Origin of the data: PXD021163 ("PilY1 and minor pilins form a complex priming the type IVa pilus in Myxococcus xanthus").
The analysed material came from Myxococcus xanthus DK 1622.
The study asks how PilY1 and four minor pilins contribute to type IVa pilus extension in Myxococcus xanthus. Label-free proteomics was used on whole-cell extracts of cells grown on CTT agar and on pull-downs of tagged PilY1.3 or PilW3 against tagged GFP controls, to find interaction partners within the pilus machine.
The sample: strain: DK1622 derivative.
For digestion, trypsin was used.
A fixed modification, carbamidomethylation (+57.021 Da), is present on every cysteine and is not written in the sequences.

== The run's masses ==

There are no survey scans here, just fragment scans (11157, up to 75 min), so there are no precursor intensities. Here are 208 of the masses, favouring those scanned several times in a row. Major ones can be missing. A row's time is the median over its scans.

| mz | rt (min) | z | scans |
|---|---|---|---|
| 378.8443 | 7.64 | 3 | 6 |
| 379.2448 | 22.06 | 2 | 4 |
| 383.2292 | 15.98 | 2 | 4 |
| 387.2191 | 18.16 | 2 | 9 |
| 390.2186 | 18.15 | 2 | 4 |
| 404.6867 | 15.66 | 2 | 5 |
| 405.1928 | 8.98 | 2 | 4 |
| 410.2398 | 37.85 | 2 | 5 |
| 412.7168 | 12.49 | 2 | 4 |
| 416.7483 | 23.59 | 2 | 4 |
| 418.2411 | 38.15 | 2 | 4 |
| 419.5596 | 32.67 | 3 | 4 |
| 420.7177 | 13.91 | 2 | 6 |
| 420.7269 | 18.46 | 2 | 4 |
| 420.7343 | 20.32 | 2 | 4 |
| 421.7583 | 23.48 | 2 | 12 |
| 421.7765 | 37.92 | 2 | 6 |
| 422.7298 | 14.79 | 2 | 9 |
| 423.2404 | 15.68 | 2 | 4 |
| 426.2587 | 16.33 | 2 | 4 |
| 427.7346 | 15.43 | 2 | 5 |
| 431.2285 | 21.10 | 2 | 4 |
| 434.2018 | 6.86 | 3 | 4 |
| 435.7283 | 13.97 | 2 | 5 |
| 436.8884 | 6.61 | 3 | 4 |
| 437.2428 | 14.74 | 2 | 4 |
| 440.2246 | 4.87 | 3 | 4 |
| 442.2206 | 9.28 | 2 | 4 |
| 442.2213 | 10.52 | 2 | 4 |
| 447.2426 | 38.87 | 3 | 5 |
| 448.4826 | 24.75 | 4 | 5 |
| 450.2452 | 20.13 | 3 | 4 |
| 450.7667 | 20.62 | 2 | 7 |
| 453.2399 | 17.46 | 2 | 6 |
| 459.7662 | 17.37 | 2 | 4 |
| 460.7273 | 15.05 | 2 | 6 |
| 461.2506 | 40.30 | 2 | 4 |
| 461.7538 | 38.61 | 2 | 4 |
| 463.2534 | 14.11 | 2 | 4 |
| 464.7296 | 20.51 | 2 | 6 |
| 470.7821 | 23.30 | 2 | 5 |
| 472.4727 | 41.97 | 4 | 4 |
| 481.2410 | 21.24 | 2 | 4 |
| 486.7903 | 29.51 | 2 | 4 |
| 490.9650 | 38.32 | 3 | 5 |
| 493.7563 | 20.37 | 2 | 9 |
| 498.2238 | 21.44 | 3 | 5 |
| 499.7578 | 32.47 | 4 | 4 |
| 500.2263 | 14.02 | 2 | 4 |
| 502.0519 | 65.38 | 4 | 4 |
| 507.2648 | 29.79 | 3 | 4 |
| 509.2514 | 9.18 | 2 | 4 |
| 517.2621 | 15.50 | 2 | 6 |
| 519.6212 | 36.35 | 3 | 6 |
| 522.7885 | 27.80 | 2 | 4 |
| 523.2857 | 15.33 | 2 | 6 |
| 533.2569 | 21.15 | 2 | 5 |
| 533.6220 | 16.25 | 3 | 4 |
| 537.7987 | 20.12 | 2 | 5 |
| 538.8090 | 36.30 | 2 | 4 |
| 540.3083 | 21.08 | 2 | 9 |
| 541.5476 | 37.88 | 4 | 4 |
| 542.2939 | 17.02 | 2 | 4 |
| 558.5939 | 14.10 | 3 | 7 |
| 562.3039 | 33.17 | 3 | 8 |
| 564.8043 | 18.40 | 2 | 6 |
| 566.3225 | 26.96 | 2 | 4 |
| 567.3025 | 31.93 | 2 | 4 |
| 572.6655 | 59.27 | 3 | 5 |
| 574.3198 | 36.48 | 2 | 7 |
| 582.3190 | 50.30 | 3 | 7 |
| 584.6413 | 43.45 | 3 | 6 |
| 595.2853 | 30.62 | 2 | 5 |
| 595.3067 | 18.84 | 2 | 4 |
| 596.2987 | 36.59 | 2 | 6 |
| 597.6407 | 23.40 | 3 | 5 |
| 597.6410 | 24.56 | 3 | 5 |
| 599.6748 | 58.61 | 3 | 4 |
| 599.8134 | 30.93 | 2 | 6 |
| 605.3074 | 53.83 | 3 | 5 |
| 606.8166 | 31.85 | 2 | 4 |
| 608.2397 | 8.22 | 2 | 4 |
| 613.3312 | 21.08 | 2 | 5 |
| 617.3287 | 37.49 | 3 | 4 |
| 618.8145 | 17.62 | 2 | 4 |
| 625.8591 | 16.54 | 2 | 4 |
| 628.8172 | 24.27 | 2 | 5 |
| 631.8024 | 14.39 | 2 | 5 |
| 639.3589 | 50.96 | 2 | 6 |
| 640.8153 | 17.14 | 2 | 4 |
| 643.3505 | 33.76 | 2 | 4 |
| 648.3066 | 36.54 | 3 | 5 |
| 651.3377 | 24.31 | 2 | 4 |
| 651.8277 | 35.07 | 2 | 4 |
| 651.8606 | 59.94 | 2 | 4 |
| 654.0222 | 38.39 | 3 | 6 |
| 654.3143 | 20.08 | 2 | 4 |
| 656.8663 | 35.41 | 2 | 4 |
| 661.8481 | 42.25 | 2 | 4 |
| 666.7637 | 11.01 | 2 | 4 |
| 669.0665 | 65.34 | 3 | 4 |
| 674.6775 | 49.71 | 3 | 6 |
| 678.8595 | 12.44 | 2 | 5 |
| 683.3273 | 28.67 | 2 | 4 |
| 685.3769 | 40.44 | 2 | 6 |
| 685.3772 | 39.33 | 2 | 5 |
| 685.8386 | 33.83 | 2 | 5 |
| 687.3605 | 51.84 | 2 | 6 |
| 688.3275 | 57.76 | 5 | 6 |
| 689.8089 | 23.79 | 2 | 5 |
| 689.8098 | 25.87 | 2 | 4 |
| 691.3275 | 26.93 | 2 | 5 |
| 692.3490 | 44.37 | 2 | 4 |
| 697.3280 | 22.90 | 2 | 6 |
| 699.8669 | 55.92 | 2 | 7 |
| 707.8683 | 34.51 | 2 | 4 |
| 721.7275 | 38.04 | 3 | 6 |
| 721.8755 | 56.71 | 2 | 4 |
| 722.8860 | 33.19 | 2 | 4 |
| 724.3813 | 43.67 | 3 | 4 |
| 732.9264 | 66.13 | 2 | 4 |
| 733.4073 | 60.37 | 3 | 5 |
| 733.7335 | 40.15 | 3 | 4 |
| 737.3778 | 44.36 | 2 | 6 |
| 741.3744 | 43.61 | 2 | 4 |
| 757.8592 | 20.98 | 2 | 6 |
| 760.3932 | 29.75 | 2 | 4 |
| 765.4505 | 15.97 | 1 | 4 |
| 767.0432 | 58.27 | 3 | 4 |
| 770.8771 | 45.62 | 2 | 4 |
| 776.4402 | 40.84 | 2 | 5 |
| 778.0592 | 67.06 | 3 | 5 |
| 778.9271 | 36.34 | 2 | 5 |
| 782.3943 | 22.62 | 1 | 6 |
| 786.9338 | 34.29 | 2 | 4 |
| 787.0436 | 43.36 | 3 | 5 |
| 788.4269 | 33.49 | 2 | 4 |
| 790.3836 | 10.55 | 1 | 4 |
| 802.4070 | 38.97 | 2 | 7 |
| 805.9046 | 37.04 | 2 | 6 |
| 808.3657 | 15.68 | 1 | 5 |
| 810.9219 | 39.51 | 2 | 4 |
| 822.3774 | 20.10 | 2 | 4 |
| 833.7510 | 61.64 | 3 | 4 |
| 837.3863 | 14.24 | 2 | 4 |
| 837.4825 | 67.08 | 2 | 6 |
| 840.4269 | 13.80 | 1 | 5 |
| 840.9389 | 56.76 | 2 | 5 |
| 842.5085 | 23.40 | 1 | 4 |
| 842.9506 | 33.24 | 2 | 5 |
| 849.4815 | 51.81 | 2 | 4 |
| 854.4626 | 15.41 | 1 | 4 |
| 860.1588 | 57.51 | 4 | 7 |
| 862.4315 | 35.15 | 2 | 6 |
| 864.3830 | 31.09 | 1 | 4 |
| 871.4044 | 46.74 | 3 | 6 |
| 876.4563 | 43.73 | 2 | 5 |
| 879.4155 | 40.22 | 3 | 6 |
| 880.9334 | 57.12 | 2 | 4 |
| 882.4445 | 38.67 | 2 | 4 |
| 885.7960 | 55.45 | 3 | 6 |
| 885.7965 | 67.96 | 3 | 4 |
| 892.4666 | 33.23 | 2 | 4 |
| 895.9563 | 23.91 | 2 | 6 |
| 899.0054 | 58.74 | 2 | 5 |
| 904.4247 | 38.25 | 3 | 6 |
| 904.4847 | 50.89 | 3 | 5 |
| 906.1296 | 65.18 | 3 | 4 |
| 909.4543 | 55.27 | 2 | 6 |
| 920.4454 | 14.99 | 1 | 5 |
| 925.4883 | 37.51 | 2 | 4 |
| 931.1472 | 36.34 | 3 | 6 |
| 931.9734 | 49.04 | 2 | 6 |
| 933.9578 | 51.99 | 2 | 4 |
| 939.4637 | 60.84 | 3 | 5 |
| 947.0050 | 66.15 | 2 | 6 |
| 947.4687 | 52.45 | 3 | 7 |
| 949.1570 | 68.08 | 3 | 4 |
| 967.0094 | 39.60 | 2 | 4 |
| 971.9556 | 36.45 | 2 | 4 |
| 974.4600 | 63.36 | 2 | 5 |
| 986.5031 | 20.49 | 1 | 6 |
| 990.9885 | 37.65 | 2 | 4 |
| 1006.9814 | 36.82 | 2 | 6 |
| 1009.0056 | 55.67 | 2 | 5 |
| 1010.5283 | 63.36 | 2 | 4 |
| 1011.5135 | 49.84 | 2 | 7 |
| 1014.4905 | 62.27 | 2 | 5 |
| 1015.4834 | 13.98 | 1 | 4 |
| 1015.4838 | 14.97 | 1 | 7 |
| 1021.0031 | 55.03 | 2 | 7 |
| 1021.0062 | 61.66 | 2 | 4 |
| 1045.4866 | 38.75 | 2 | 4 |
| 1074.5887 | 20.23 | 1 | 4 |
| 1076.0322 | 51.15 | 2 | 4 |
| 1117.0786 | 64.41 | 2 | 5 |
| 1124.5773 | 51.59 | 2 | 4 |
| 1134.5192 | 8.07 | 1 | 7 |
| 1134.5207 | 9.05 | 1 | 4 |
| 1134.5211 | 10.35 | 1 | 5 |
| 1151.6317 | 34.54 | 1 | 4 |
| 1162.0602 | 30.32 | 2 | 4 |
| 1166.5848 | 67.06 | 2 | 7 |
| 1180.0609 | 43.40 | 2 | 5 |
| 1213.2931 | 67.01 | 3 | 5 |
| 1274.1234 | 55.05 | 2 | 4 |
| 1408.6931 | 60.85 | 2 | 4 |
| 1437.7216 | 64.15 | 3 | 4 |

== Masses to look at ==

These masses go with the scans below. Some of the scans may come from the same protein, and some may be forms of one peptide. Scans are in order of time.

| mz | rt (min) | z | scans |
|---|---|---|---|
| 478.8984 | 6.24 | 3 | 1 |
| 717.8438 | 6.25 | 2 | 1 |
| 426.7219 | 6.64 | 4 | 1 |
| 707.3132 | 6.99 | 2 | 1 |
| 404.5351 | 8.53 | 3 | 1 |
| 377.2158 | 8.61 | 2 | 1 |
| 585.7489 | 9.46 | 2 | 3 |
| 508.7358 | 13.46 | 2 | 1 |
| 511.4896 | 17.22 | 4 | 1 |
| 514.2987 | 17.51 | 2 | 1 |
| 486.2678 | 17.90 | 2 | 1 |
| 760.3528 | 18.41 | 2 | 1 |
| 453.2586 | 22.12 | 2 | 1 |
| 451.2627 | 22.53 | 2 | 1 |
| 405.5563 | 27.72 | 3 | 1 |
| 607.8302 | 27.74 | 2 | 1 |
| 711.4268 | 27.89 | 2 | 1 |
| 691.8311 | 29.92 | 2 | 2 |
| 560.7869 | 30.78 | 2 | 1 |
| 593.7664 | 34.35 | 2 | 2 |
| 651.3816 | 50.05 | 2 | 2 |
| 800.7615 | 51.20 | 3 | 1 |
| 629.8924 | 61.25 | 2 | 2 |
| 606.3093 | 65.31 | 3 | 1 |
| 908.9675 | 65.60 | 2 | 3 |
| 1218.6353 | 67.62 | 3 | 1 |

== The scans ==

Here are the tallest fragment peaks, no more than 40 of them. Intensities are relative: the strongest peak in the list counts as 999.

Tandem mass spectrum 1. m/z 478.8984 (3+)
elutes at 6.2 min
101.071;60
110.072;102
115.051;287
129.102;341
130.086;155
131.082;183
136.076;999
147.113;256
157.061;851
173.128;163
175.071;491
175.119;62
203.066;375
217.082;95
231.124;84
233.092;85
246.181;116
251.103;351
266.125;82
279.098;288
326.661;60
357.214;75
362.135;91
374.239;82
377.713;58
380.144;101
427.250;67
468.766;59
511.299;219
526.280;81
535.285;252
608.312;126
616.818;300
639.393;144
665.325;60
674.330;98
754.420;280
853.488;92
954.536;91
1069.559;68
Shortlist:
1. SDYDTVDKHQVK | 0.99
From: Lipoprotein (MXAN_6521, Q1CY79)
Ion assignments: immonium Y = 136.08 | a2+ = 175.07 | b2+ = 203.07 | internal DY-CO = 251.10 | y1-H2O+ = 129.10 | y10++ = 616.82 | internal DY = 279.10 | y6+ = 754.42 | y1+ = 147.11 | y9++ = 535.29 | y4+ = 511.30 | y1-NH3+ = 130.09 | y5+ = 639.39 | y2+ = 246.18 | immonium H = 110.07 | internal YDT = 380.14 | y11++ = 674.33 | internal DT = 217.08 | y7+ = 853.49 | y8+ = 954.54 | internal YDT-H2O = 362.14 | y3+ = 374.24 | internal HQ = 266.13 | y9-H2O++ = 526.28 | y3-NH3+ = 357.21 | y9+ = 1069.56 | y7++ = 427.25 | immonium Q = 101.07 | y11-H2O++ = 665.33 | y8-H2O++ = 468.77 | y6++ = 377.71

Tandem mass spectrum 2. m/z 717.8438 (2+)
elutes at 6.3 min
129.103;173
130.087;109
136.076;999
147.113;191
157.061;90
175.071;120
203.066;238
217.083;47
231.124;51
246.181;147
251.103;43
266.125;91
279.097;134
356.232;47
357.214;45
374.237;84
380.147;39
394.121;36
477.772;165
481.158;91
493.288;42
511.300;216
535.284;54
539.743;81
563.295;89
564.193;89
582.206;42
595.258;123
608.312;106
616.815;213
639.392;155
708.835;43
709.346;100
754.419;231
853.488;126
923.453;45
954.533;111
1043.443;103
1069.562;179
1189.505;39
The same neutral mass as scan 1, at another charge and at about the same time. Shared peaks include scan 1's y4+, y5+, y6+, y7+, y8+, y9+, y9++ and y10++.
Shortlist:
1. SDYDTVDKHQVK | 0.99
From: Lipoprotein (MXAN_6521, Q1CY79)
Ion assignments: immonium Y = 136.08 | b2+ = 203.07 | y6+ = 754.42 | y4+ = 511.30 | y10++ = 616.82 | y1+ = 147.11 | y9+ = 1069.56 | y1-H2O+ = 129.10 | y8++ = 477.77 | y5+ = 639.39 | y2+ = 246.18 | internal DY = 279.10 | y7+ = 853.49 | b10++ = 595.26 | a2+ = 175.07 | y8+ = 954.53 | y1-NH3+ = 130.09 | b9-H2O+ = 1043.44 | b4+ = 481.16 | internal HQ = 266.13 | b5-H2O+ = 564.19 | y3+ = 374.24 | y9++ = 535.28 | internal DT = 217.08 | y3-NH3+ = 357.21 | internal DY-CO = 251.10 | parent-H2O++ = 708.84 | y4-H2O+ = 493.29 | b5+ = 582.21 | internal YDT = 380.15 | b10+ = 1189.51 | internal DYD = 394.12

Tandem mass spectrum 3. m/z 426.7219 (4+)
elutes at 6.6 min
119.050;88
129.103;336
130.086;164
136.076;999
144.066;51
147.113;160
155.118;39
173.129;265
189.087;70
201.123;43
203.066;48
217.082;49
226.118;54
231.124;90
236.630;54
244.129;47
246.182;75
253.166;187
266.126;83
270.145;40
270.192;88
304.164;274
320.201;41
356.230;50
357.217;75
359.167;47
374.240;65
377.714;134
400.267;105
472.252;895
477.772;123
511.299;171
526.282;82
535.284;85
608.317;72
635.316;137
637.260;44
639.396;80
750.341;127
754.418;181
Relative to scan 1, the neutral mass is about 269.19 Da heavier. Shared peaks include scan 1's y1+, y2+, y3+, y4+, y5+, y6+, y6++ and y9++. Shifted by that mass: that scan's b2+ to 472.25 (b4+ here).
Shortlist:
1. LRSDYDTVDKHQVK | 0.99
From: Lipoprotein (MXAN_6521, Q1CY79)
Ion assignments: immonium Y = 136.08 | b4+ = 472.25 | y1-H2O+ = 129.10 | internal TV-CO = 173.13 | b2-NH3+ = 253.17 | y6+ = 754.42 | y4+ = 511.30 | y1-NH3+ = 130.09 | y1+ = 147.11 | b5+ = 635.32 | y6++ = 377.71 | b6+ = 750.34 | y8++ = 477.77 | b2+ = 270.19 | y9++ = 535.28 | internal HQ = 266.13 | y9-H2O++ = 526.28 | y5+ = 639.40 | y3-NH3+ = 357.22 | y2+ = 246.18 | internal DT-CO = 189.09 | y3+ = 374.24 | b4++ = 236.63 | y3-H2O+ = 356.23 | internal DT = 217.08 | internal SD = 203.07 | internal DK = 244.13 | internal RSD = 359.17 | internal TV = 201.12 | y5++ = 320.20

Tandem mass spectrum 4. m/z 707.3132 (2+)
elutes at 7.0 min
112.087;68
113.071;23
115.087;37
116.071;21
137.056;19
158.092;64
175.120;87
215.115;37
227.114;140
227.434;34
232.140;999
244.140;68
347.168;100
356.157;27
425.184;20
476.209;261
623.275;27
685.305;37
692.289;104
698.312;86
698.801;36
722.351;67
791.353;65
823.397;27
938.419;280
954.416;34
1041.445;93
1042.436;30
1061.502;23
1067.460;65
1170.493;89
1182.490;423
Shortlist:
1. SRESYVTDEDGR | 0.99
From: Lipoprotein (MXAN_6884, Q1CX74)
Ion assignments: y2+ = 232.14 | b10+ = 1182.49 | b8+ = 938.42 | y4+ = 476.21 | b2-NH3+ = 227.11 | y6+ = 692.29 | y3+ = 347.17 | y9+ = 1041.45 | y10+ = 1170.49 | y1+ = 175.12 | parent-H2O++ = 698.31 | b2+ = 244.14 | immonium R-NH3 = 112.09 | b6+ = 722.35 | y7+ = 791.35 | b9+ = 1067.46 | y1-NH3+ = 158.09 | y2-NH3+ = 215.12 | parent-NH3++ = 698.80 | y8+ = 954.42 | b7+ = 823.40 | b5+ = 623.28 | b3-NH3+ = 356.16

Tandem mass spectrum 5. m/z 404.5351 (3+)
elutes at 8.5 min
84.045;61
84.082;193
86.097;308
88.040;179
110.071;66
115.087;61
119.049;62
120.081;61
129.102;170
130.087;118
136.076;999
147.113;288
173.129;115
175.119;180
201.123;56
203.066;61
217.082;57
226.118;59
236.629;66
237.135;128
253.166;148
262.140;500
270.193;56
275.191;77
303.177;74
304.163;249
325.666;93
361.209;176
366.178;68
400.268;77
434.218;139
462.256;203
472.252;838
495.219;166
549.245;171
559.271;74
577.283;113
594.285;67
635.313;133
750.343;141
Against scan 3, the neutral mass is about 492.28 Da lighter. Shared peaks include that scan's b2+, b4+, b4++, b5+, b6+ and y1+. Moved by the same mass: that scan's y6+ to 262.14 (y2+ here).
Shortlist:
1. LRSDYDTVDK | 0.99
From: Lipoprotein (MXAN_6521, Q1CY79)
Ion assignments: immonium Y = 136.08 | b4+ = 472.25 | y2+ = 262.14 | immonium L/I = 86.10 | y1+ = 147.11 | y4+ = 462.26 | immonium K-NH3 = 84.08 | immonium D = 88.04 | y3+ = 361.21 | y1-H2O+ = 129.10 | b2-NH3+ = 253.17 | b6+ = 750.34 | b5+ = 635.31 | y1-NH3+ = 130.09 | internal TV-CO = 173.13 | y5+ = 577.28 | y5-H2O+ = 559.27 | b4++ = 236.63 | internal SD = 203.07 | internal DT = 217.08 | b2+ = 270.19 | internal TV = 201.12

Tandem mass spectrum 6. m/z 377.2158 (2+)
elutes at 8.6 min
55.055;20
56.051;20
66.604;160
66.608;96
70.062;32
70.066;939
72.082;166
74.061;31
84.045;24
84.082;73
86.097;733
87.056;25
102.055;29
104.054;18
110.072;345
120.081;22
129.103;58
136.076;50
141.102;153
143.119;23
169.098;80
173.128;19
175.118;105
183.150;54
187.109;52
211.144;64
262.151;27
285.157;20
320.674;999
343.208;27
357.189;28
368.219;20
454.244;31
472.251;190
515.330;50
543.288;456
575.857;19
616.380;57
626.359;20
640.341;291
Shortlist:
1. APLEPAR | 0.95
From: Aminoglycoside phosphotransferase domain-containing protein (BHS09_27195, A0AAE6G7U3)
Ion assignments: immonium P = 70.07 | immonium L/I = 86.10 | y4+ = 472.25 | a2+ = 141.10 | y1+ = 175.12 | b2+ = 169.10 | internal PL = 211.14 | internal PL-CO = 183.15 | y4-H2O+ = 454.24 | immonium E = 102.06 | y3+ = 343.21 | immonium E-H2O = 84.05

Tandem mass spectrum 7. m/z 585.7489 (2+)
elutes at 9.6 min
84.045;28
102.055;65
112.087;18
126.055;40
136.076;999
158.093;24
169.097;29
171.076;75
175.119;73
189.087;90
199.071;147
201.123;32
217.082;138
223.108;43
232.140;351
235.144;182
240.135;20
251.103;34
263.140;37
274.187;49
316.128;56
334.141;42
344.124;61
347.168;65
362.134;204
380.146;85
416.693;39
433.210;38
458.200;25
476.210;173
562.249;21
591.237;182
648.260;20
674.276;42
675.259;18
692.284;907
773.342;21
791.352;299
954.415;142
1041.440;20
Against scan 4, this peptide measures about 243.13 Da lighter. The peaks in common include scan 4's y1+, y2+, y3+, y4+, y6+, y7+, y8+ and y9+. Moved by the same mass: that scan's b5+ to 380.15 (b3+ here).
Shortlist:
1. ESYVTDEDGR | 0.99
From: Lipoprotein (MXAN_6884, Q1CX74)
Ion assignments: immonium Y = 136.08 | y6+ = 692.28 | y2+ = 232.14 | y7+ = 791.35 | b3-H2O+ = 362.13 | internal YV-CO = 235.14 | y5+ = 591.24 | y4+ = 476.21 | b2-H2O+ = 199.07 | y8+ = 954.42 | b2+ = 217.08 | a2+ = 189.09 | b3+ = 380.15 | y1+ = 175.12 | y3+ = 347.17 | a1+ = 102.06 | internal SY-CO = 223.11 | y6-H2O+ = 674.28 | internal YV = 263.14 | internal SY = 251.10 | internal VT = 201.12 | immonium E-H2O = 84.05 | y4-H2O+ = 458.20 | y1-NH3+ = 158.09 | y7-H2O+ = 773.34 | b5-H2O+ = 562.25 | y9+ = 1041.44 | y6-NH3+ = 675.26 | immonium R-NH3 = 112.09

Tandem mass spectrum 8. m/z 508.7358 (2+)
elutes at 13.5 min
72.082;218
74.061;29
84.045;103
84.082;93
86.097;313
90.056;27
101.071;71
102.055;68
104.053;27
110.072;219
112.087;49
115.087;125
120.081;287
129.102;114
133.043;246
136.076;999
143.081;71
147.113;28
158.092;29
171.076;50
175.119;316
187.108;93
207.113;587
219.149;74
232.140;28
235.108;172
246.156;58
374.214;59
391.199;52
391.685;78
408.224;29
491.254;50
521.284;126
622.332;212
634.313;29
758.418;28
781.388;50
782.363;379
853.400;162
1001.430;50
Shortlist:
1. YACTFQAR | 0.99
From: Invertase recombinase-like protein (MXAN_6270, Q1CYX4)
Ion assignments: immonium Y = 136.08 | a2+ = 207.11 | y6+ = 782.36 | y1+ = 175.12 | immonium F = 120.08 | immonium C(cam) = 133.04 | y5+ = 622.33 | b2+ = 235.11 | y7+ = 853.40 | y4+ = 521.28 | immonium Q-NH3 = 84.05 | y6++ = 391.69 | immonium Q = 101.07 | y3+ = 374.21 | y2+ = 246.16 | immonium R-NH3 = 112.09 | immonium T = 74.06 | y1-NH3+ = 158.09

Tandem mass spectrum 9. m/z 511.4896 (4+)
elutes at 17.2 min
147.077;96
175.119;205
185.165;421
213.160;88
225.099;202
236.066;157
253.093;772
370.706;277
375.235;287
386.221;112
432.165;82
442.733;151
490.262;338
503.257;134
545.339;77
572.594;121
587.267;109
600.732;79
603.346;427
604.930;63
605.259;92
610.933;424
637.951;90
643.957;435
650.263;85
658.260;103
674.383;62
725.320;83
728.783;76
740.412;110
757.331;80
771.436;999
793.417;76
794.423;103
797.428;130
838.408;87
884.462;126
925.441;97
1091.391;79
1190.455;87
Shortlist:
1. IVDRCPECESGHLDLSR | 0.99
From: Lipoprotein (MXAN_3573, Q1D6G0)
Ion assignments: y16+++ = 643.96 | y5+ = 603.35 | y15+++ = 610.93 | a2+ = 185.17 | y4+ = 490.26 | y3+ = 375.24 | y6++ = 370.71 | y1+ = 175.12 | y8++ = 442.73 | y7+ = 797.43 | y8+ = 884.46 | y14+++ = 572.59 | y6+ = 740.41 | y10++ = 587.27 | b2+ = 213.16 | internal DRC = 432.17

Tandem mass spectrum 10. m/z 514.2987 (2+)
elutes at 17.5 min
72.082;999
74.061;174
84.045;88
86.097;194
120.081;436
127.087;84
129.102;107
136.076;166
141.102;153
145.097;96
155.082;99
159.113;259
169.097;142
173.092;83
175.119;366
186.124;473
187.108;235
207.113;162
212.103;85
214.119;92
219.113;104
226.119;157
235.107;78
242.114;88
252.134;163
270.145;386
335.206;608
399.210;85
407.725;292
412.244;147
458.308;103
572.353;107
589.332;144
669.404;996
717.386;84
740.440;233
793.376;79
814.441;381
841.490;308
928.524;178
Shortlist:
1. VSTAPNAIVR | 0.99
From: Lipoprotein (MXAN_4933, Q1D2N4)
Ion assignments: immonium V = 72.08 | y6+ = 669.40 | y6++ = 335.21 | b3-H2O+ = 270.15 | y1+ = 175.12 | y8+ = 841.49 | a2+ = 159.11 | b2+ = 187.11 | y7+ = 740.44 | immonium L/I = 86.10 | y9+ = 928.52 | immonium T = 74.06 | y8-H2O++ = 412.24 | b2-H2O+ = 169.10 | y5+ = 572.35 | y4+ = 458.31 | internal TA-H2O = 155.08 | internal TA-CO = 145.10 | internal PN = 212.10 | internal TA = 173.09

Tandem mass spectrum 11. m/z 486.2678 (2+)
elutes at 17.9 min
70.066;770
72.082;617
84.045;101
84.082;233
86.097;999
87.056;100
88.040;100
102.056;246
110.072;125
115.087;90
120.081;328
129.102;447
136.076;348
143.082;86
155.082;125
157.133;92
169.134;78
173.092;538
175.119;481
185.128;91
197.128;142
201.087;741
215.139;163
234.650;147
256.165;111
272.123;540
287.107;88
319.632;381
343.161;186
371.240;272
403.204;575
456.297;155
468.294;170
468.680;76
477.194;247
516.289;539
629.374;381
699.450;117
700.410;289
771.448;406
Shortlist:
1. AEAALLGNGR | 0.99
From: Lipoprotein (MXAN_7000, Q1CWW0)
Ion assignments: immonium L/I = 86.10 | b2+ = 201.09 | y4+ = 403.20 | b3+ = 272.12 | y5+ = 516.29 | a2+ = 173.09 | y1+ = 175.12 | y8+ = 771.45 | y6+ = 629.37 | y7+ = 700.41 | immonium E = 102.06 | b4+ = 343.16 | internal AAL = 256.17 | immonium E-H2O = 84.05 | immonium N = 87.06 | internal AL-CO = 157.13 | internal AL = 185.13 | internal AA-CO = 115.09 | internal AA = 143.08

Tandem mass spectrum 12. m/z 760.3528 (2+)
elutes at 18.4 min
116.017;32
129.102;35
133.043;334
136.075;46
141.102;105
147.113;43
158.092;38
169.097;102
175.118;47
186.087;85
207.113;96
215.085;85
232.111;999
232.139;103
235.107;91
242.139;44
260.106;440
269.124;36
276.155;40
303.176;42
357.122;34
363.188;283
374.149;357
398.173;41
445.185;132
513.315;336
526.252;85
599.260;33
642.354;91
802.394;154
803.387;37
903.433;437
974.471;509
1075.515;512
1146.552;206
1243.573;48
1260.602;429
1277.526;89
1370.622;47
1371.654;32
Shortlist:
1. CVNATATCEPLAGR | 0.99
From: Invertase recombinase-like protein (MXAN_6270, Q1CYX4)
Ion assignments: a2+ = 232.11 | y10+ = 1075.52 | y9+ = 974.47 | b2+ = 260.11 | y8+ = 903.43 | y12+ = 1260.60 | b3+ = 374.15 | y5+ = 513.32 | a1+ = 133.04 | y11+ = 1146.55 | y7+ = 802.39 | b4+ = 445.19 | y2+ = 232.14 | y6+ = 642.35 | internal NA = 186.09 | y12-NH3+ = 1243.57 | y1+ = 175.12 | y3+ = 303.18 | y1-NH3+ = 158.09 | b3-NH3+ = 357.12 | b6-H2O+ = 599.26

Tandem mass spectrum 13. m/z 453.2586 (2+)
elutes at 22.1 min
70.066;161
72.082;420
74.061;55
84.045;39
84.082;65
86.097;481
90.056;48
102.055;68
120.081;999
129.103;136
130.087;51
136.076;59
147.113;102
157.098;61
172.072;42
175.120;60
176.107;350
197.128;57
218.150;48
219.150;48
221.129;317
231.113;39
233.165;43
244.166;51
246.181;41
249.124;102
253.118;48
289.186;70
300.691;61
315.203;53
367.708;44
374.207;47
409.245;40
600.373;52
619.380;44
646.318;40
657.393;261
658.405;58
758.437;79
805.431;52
Shortlist:
1. FTGPTLAAK | 0.99
From: Phage tail protein (MXAN_4495, Q1D3V9)
Ion assignments: immonium F = 120.08 | immonium L/I = 86.10 | a2+ = 221.13 | y7+ = 657.39 | immonium P = 70.07 | y1-H2O+ = 129.10 | b2+ = 249.12 | y1+ = 147.11 | y8+ = 758.44 | y3+ = 289.19 | immonium K-NH3 = 84.08 | y6++ = 300.69 | immonium T = 74.06 | y6+ = 600.37 | y1-NH3+ = 130.09 | y2+ = 218.15 | b2-H2O+ = 231.11

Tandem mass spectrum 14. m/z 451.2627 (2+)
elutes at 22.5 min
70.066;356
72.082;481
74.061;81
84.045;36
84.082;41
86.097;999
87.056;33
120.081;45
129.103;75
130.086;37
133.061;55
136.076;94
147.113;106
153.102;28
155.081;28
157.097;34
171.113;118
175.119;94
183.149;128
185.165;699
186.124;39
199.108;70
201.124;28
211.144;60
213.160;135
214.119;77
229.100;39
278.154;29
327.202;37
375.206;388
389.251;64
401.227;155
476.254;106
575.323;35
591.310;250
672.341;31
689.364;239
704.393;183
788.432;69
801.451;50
Shortlist:
1. LVNVTPMK | 0.99
From: Phage tail protein (MXAN_4495, Q1D3V9)
Ion assignments: immonium L/I = 86.10 | a2+ = 185.17 | immonium V = 72.08 | y3+ = 375.21 | immonium P = 70.07 | y6+ = 689.36 | b2+ = 213.16 | internal TP-CO = 171.11 | y1+ = 147.11 | y4+ = 476.25 | immonium T = 74.06 | internal VN = 214.12 | y1-H2O+ = 129.10 | internal TP = 199.11 | y7+ = 788.43 | immonium K-NH3 = 84.08 | internal PM = 229.10 | internal VN-CO = 186.12 | y1-NH3+ = 130.09 | b3+ = 327.20 | y5+ = 575.32 | immonium N = 87.06 | y6-NH3+ = 672.34 | y2+ = 278.15 | internal VT = 201.12

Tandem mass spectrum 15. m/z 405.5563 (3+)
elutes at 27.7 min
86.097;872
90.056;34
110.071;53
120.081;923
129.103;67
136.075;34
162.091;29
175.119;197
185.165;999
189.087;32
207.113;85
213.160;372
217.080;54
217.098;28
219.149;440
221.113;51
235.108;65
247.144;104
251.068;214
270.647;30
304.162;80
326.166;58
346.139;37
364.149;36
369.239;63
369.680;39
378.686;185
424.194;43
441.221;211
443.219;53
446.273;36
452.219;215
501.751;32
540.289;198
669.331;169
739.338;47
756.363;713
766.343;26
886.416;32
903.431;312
Shortlist:
1. VLVFSEVHER | 0.99
From: Glutamine synthetase (glnA, Q1DDV0)
Ion assignments: a2+ = 185.17 | immonium F = 120.08 | immonium L/I = 86.10 | y6+ = 756.36 | internal VF-CO = 219.15 | b2+ = 213.16 | y7+ = 903.43 | y7++ = 452.22 | y3+ = 441.22 | y4+ = 540.29 | y1+ = 175.12 | y6++ = 378.69 | y5+ = 669.33 | internal VF = 247.14 | internal FS-CO = 207.11 | y2+ = 304.16 | internal FS = 235.11 | y5-H2O++ = 326.17 | internal SE = 217.08 | immonium H = 110.07 | y7-H2O++ = 443.22 | y3++ = 221.11 | y6-NH3+ = 739.34 | y3-NH3+ = 424.19 | y6-H2O++ = 369.68 | internal FSE-H2O = 346.14 | internal FSE = 364.15 | y8++ = 501.75 | internal SE-CO = 189.09 | y4++ = 270.65 | internal FS-H2O = 217.10

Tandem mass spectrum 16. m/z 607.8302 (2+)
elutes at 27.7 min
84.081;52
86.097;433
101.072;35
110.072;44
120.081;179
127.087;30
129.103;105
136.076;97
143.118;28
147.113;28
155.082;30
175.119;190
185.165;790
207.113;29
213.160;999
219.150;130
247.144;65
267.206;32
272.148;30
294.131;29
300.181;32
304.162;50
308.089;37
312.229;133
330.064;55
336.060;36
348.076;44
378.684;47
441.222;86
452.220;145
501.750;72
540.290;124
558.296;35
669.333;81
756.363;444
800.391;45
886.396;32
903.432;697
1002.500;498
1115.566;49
The same neutral mass as scan 15, in a different charge state and at about the same time. Recurring here: scan 15's y3+, y4+, y5+, y6+, y6++, y7+, y7++ and y8++.
Shortlist:
1. VLVFSEVHER | 0.99
From: Glutamine synthetase (glnA, Q1DDV0)
Ion assignments: b2+ = 213.16 | a2+ = 185.17 | y7+ = 903.43 | y8+ = 1002.50 | y6+ = 756.36 | immonium L/I = 86.10 | y1+ = 175.12 | immonium F = 120.08 | y7++ = 452.22 | b3+ = 312.23 | internal VF-CO = 219.15 | y4+ = 540.29 | y3+ = 441.22 | y5+ = 669.33 | y8++ = 501.75 | internal VF = 247.14 | y2+ = 304.16 | y6++ = 378.68 | immonium H = 110.07 | y9++ = 558.30

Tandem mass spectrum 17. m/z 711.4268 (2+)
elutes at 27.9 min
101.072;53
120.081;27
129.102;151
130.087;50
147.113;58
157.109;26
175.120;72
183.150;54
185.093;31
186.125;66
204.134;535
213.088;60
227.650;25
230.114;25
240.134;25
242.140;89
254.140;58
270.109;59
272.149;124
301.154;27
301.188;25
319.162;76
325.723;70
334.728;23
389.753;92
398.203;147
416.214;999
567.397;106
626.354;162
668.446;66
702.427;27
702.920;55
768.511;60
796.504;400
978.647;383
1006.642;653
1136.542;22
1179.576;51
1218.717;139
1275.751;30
Shortlist:
1. RLVVVTQPLPDGK | 0.99
From: Lipoprotein (MXAN_6521, Q1CY79)
Ion assignments: y4+ = 416.21 | b9+ = 1006.64 | y2+ = 204.13 | b7+ = 796.50 | a9+ = 978.65 | y6+ = 626.35 | y1-H2O+ = 129.10 | y4-H2O+ = 398.20 | b11+ = 1218.72 | b5+ = 567.40 | b7-H2O++ = 389.75 | y3+ = 319.16 | b6-H2O++ = 325.72 | b6+ = 668.45 | y2-H2O+ = 186.13 | a7+ = 768.51 | internal PD = 213.09 | internal PDG = 270.11 | y1+ = 147.11 | parent-NH3++ = 702.92 | immonium Q = 101.07 | y1-NH3+ = 130.09 | internal PD-CO = 185.09 | b12+ = 1275.75 | parent-H2O++ = 702.43 | y3-H2O+ = 301.15 | internal TQ = 230.11 | b6++ = 334.73

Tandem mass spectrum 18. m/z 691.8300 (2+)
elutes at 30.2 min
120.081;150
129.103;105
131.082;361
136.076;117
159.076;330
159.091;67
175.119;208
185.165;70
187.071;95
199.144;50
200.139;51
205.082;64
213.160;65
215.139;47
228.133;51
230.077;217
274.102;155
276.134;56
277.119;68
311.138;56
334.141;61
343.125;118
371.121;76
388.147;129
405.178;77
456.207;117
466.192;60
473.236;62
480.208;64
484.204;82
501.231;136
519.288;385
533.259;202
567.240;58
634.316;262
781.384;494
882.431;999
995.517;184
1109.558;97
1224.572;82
Shortlist:
1. SADNLTFDGSSIR | 0.99
From: Glutamine synthetase (glnA, Q1DDV0)
Ion assignments: y8+ = 882.43 | y7+ = 781.38 | y5+ = 519.29 | a2+ = 131.08 | b2+ = 159.08 | y6+ = 634.32 | internal DN = 230.08 | y1+ = 175.12 | y9+ = 995.52 | b3+ = 274.10 | immonium F = 120.08 | b5+ = 501.23 | b4+ = 388.15 | y10+ = 1109.56 | internal AD = 187.07 | b5-NH3+ = 484.20 | b4-NH3+ = 371.12 | a5+ = 473.24 | internal NL = 228.13 | internal NL-CO = 200.14 | internal LT = 215.14

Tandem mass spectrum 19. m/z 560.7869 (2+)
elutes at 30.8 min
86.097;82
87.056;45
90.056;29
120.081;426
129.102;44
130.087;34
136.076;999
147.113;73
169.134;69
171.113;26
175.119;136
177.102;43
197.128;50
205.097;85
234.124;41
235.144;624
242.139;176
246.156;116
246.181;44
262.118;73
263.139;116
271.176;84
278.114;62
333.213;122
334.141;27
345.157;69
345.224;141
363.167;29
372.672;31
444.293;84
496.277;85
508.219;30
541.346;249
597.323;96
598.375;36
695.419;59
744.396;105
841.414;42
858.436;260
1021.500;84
Shortlist:
1. VYNFTYSVK | 0.99
From: Lipoprotein (MXAN_7000, Q1CWW0)
Ion assignments: immonium Y = 136.08 | a2+ = 235.14 | immonium F = 120.08 | y7+ = 858.44 | y3+ = 333.21 | b2+ = 263.14 | y6+ = 744.40 | y5+ = 597.32 | y4+ = 496.28 | y8+ = 1021.50 | y1+ = 147.11 | internal NF = 262.12 | internal NFT-H2O = 345.16 | internal YN = 278.11 | immonium N = 87.06 | y2+ = 246.18 | y1-H2O+ = 129.10 | y7-NH3+ = 841.41 | internal NF-CO = 234.12 | y1-NH3+ = 130.09 | internal NFT = 363.17

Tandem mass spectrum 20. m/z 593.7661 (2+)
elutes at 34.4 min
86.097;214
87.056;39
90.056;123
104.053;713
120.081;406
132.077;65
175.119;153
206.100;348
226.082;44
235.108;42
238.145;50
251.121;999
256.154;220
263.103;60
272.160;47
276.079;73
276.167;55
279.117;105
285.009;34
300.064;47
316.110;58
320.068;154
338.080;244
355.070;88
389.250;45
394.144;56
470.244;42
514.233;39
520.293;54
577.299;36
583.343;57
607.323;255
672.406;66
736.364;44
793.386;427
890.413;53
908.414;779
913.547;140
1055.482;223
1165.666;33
Shortlist:
1. MFDGESMLTR | 0.99
From: Alginate export domain-containing protein (MXAN_3830, Q1D5R1)
Ion assignments: a2+ = 251.12 | y8+ = 908.41 | immonium M = 104.05 | y7+ = 793.39 | immonium F = 120.08 | y5+ = 607.32 | y9+ = 1055.48 | immonium L/I = 86.10 | y1+ = 175.12 | b2+ = 279.12 | internal FD = 263.10 | b3+ = 394.14 | y2+ = 276.17 | y4+ = 520.29 | y3+ = 389.25 | y6+ = 736.36 | internal FD-CO = 235.11

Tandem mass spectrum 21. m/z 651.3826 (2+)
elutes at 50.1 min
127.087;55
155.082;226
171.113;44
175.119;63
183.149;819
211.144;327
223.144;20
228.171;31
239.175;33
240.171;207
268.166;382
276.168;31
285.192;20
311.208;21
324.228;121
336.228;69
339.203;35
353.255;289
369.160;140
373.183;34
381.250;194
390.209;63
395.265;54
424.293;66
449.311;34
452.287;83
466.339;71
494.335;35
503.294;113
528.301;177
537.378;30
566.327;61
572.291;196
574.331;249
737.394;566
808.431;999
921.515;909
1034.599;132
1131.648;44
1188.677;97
Shortlist:
1. IGPILAYALNTR | 0.99
From: Alginate export domain-containing protein (MXAN_3830, Q1D5R1)
Ion assignments: y7+ = 808.43 | y8+ = 921.52 | internal PI-CO = 183.15 | y6+ = 737.39 | b3+ = 268.17 | internal PI = 211.14 | a4+ = 353.26 | y5+ = 574.33 | internal GP = 155.08 | a3+ = 240.17 | b4+ = 381.25 | y9+ = 1034.60 | internal PIL = 324.23 | y4+ = 503.29 | y11+ = 1188.68 | a5+ = 466.34 | y3+ = 390.21 | y1+ = 175.12 | y10++ = 566.33 | internal GP-CO = 127.09 | internal PILA = 395.27 | y10+ = 1131.65 | b2+ = 171.11 | b5+ = 494.34 | y3-NH3+ = 373.18 | y2+ = 276.17

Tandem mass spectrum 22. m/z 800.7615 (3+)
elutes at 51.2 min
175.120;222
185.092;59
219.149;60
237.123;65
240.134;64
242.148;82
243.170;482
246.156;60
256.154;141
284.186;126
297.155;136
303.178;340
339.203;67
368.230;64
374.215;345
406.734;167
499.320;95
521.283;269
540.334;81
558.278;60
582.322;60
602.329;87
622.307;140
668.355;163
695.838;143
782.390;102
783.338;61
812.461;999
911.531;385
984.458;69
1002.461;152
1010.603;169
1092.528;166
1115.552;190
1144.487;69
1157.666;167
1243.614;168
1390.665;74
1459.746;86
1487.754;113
Shortlist:
1. YTAAVHGGSSALQFVVPIQVAER | 0.90
From: Invertase recombinase-like protein (MXAN_6270, Q1CYX4)
Ion assignments: y7+ = 812.46 | y8+ = 911.53 | y1+ = 175.12 | b12+ = 1115.55 | y9+ = 1010.60 | b13+ = 1243.61 | y10+ = 1157.67 | y7++ = 406.73 | b11+ = 1002.46 | b14++ = 695.84 | b13++ = 622.31 | y5+ = 602.33 | internal LQ = 242.15 | b14+ = 1390.67 | b11-H2O+ = 984.46 | internal PIQ = 339.20 | a2+ = 237.12 | b12++ = 558.28

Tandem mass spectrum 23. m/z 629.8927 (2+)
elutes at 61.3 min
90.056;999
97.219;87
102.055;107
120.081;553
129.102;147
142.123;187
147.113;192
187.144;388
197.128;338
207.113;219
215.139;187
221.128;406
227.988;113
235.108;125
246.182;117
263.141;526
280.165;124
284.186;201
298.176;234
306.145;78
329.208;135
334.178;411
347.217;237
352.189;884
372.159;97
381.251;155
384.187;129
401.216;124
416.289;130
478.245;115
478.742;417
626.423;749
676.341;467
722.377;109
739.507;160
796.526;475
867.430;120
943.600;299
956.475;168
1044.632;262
Shortlist:
1. LTTFGLPIGLVK | 0.99
From: N-acetyltransferase domain-containing protein (MXAN_3747, Q1D5Z4)
Ion assignments: y6+ = 626.42 | immonium F = 120.08 | y8+ = 796.53 | a2+ = 187.14 | b2-H2O+ = 197.13 | y9+ = 943.60 | y10+ = 1044.63 | b3-H2O+ = 298.18 | y1+ = 147.11 | b2+ = 215.14 | y7+ = 739.51 | internal GLPI = 381.25 | y1-H2O+ = 129.10 | y4+ = 416.29 | y2+ = 246.18 | internal TFG = 306.15

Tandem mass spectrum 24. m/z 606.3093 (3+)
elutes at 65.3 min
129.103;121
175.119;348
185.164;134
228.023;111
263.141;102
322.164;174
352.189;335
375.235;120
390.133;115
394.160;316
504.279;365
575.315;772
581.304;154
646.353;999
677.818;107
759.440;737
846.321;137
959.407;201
Shortlist:
1. GGGDVAMEELVLAAETVR | 0.90
From: Phage tail protein (MXAN_4495, Q1D3V9)
Ion assignments: y6+ = 646.35 | y5+ = 575.32 | y7+ = 759.44 | y4+ = 504.28 | y1+ = 175.12 | b10+ = 959.41 | b9+ = 846.32 | y3+ = 375.24 | internal MEE = 390.13

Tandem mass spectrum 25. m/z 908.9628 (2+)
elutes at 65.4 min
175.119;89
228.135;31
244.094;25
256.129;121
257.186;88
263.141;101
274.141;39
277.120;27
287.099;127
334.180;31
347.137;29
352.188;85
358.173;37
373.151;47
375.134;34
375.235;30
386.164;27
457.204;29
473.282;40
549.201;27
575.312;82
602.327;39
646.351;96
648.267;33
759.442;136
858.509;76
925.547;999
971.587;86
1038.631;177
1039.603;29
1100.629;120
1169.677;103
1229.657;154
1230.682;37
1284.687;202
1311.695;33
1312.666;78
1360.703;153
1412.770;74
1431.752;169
Same neutral mass as scan 24, at another charge and at about the same time. Recurring here: that scan's y1+, y3+, y5+, y6+ and y7+.
Shortlist:
1. GGGDVAMEELVLAAETVR | 0.99
From: Phage tail protein (MXAN_4495, Q1D3V9)
Ion assignments: y13+ = 1431.75 | y12+ = 1360.70 | y7+ = 759.44 | b4+ = 287.10 | y10+ = 1100.63 | y6+ = 646.35 | y1+ = 175.12 | y9+ = 971.59 | y5+ = 575.31 | y8+ = 858.51 | a5+ = 358.17 | y3+ = 375.24 | b6+ = 457.20 | b5+ = 386.16
Probable second peptide in the scan: VSSMQDMIPLLEQVAR, 2+, precursor 908.97. Ions: b3+ = 274.14 | y4+ = 473.28 | y5+ = 602.33 | b6+ = 648.27 | y8+ = 925.55 | y9+ = 1038.63 | y10+ = 1169.68

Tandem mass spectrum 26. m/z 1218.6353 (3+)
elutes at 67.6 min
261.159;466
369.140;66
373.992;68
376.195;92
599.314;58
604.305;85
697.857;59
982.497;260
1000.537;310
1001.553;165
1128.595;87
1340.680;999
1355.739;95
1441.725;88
Shortlist:
1. FLIPGTFTVHLEPPAFVSASTTPDQPVTVEVGSGR | 0.60
From: DUF4382 domain-containing protein (MXAN_3691, Q1D645), if the peptide is right
Ion assignments: y13+ = 1340.68 | b2+ = 261.16 | y10+ = 1000.54 | b12+ = 1355.74 | y4+ = 376.20 | y14+ = 1441.73 | y11+ = 1128.60 | y6+ = 604.31 | internal PPAFVS = 599.31

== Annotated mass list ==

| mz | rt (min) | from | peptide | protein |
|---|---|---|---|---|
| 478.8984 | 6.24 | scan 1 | SDYDTVDKHQVK | Lipoprotein (Q1CY79) |
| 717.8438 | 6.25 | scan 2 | SDYDTVDKHQVK | Lipoprotein (Q1CY79) |
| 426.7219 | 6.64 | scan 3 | LRSDYDTVDKHQVK | Lipoprotein (Q1CY79) |
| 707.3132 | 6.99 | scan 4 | SRESYVTDEDGR | Lipoprotein (Q1CX74) |
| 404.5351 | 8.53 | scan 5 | LRSDYDTVDK | Lipoprotein (Q1CY79) |
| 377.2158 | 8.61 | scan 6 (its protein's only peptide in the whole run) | APLEPAR | Aminoglycoside phosphotransferase domain-containing protein (A0AAE6G7U3) (rests on one peptide) |
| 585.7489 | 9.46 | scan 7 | ESYVTDEDGR | Lipoprotein (Q1CX74) |
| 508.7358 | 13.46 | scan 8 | YACTFQAR | Invertase recombinase-like protein (Q1CYX4) |
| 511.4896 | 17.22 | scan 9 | IVDRCPECESGHLDLSR | Lipoprotein (Q1D6G0) |
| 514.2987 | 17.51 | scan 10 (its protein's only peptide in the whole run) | VSTAPNAIVR | Lipoprotein (Q1D2N4) (rests on one peptide) |
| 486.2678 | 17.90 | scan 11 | AEAALLGNGR | Lipoprotein (Q1CWW0) |
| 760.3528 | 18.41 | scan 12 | CVNATATCEPLAGR | Invertase recombinase-like protein (Q1CYX4) |
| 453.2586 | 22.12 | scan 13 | FTGPTLAAK | Phage tail protein (Q1D3V9) |
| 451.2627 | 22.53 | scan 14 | LVNVTPMK | Phage tail protein (Q1D3V9) |
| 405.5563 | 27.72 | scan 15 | VLVFSEVHER | glnA |
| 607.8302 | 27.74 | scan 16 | VLVFSEVHER | glnA |
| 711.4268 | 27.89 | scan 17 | RLVVVTQPLPDGK | Lipoprotein (Q1CY79) |
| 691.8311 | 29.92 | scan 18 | SADNLTFDGSSIR | glnA |
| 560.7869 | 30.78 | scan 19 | VYNFTYSVK | Lipoprotein (Q1CWW0) |
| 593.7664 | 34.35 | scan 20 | MFDGESMLTR | Alginate export domain-containing protein (Q1D5R1) |
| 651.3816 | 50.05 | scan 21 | IGPILAYALNTR | Alginate export domain-containing protein (Q1D5R1) |
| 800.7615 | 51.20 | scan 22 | YTAAVHGGSSALQFVVPIQVAER | Invertase recombinase-like protein (Q1CYX4) |
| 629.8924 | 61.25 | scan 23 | LTTFGLPIGLVK | N-acetyltransferase domain-containing protein (Q1D5Z4) |
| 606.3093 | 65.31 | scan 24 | GGGDVAMEELVLAAETVR | Phage tail protein (Q1D3V9) |
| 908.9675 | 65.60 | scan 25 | GGGDVAMEELVLAAETVR | Phage tail protein (Q1D3V9) |
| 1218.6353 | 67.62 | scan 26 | FLIPGTFTVHLEPPAFVSASTTPDQPVTVEVGSGR (uncertain) | DUF4382 domain-containing protein (Q1D645), if the peptide is right |

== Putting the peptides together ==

- Scans 1, 2, 3, 5 and 17: 4 peptides of Lipoprotein (MXAN_6521, Q1CY79). These scans cover residues 25-51 of its 198 residues.
- Scans 4 and 7: 2 peptides of Lipoprotein (MXAN_6884, Q1CX74). These scans cover residues 92-103 of its 178 residues.
- Scans 8, 12 and 22: 3 peptides of Invertase recombinase-like protein (MXAN_6270, Q1CYX4). These scans cover residues 288-295, 379-392 and 549-571 of its 660 residues.
- Scans 11 and 19: 2 peptides of Lipoprotein (MXAN_7000, Q1CWW0). These scans cover residues 316-334 of its 384 residues.
- Scans 13, 14, 24 and 25: 3 peptides of Phage tail protein (MXAN_4495, Q1D3V9). These scans cover residues 110-144 of its 151 residues.
- Scans 15, 16 and 18: 2 peptides of Glutamine synthetase (glnA, Q1DDV0). These scans cover residues 78-90 and 122-131 of its 479 residues.
- Scans 20 and 21: 2 peptides of Alginate export domain-containing protein (MXAN_3830, Q1D5R1). These scans cover residues 87-96 and 271-282 of its 325 residues.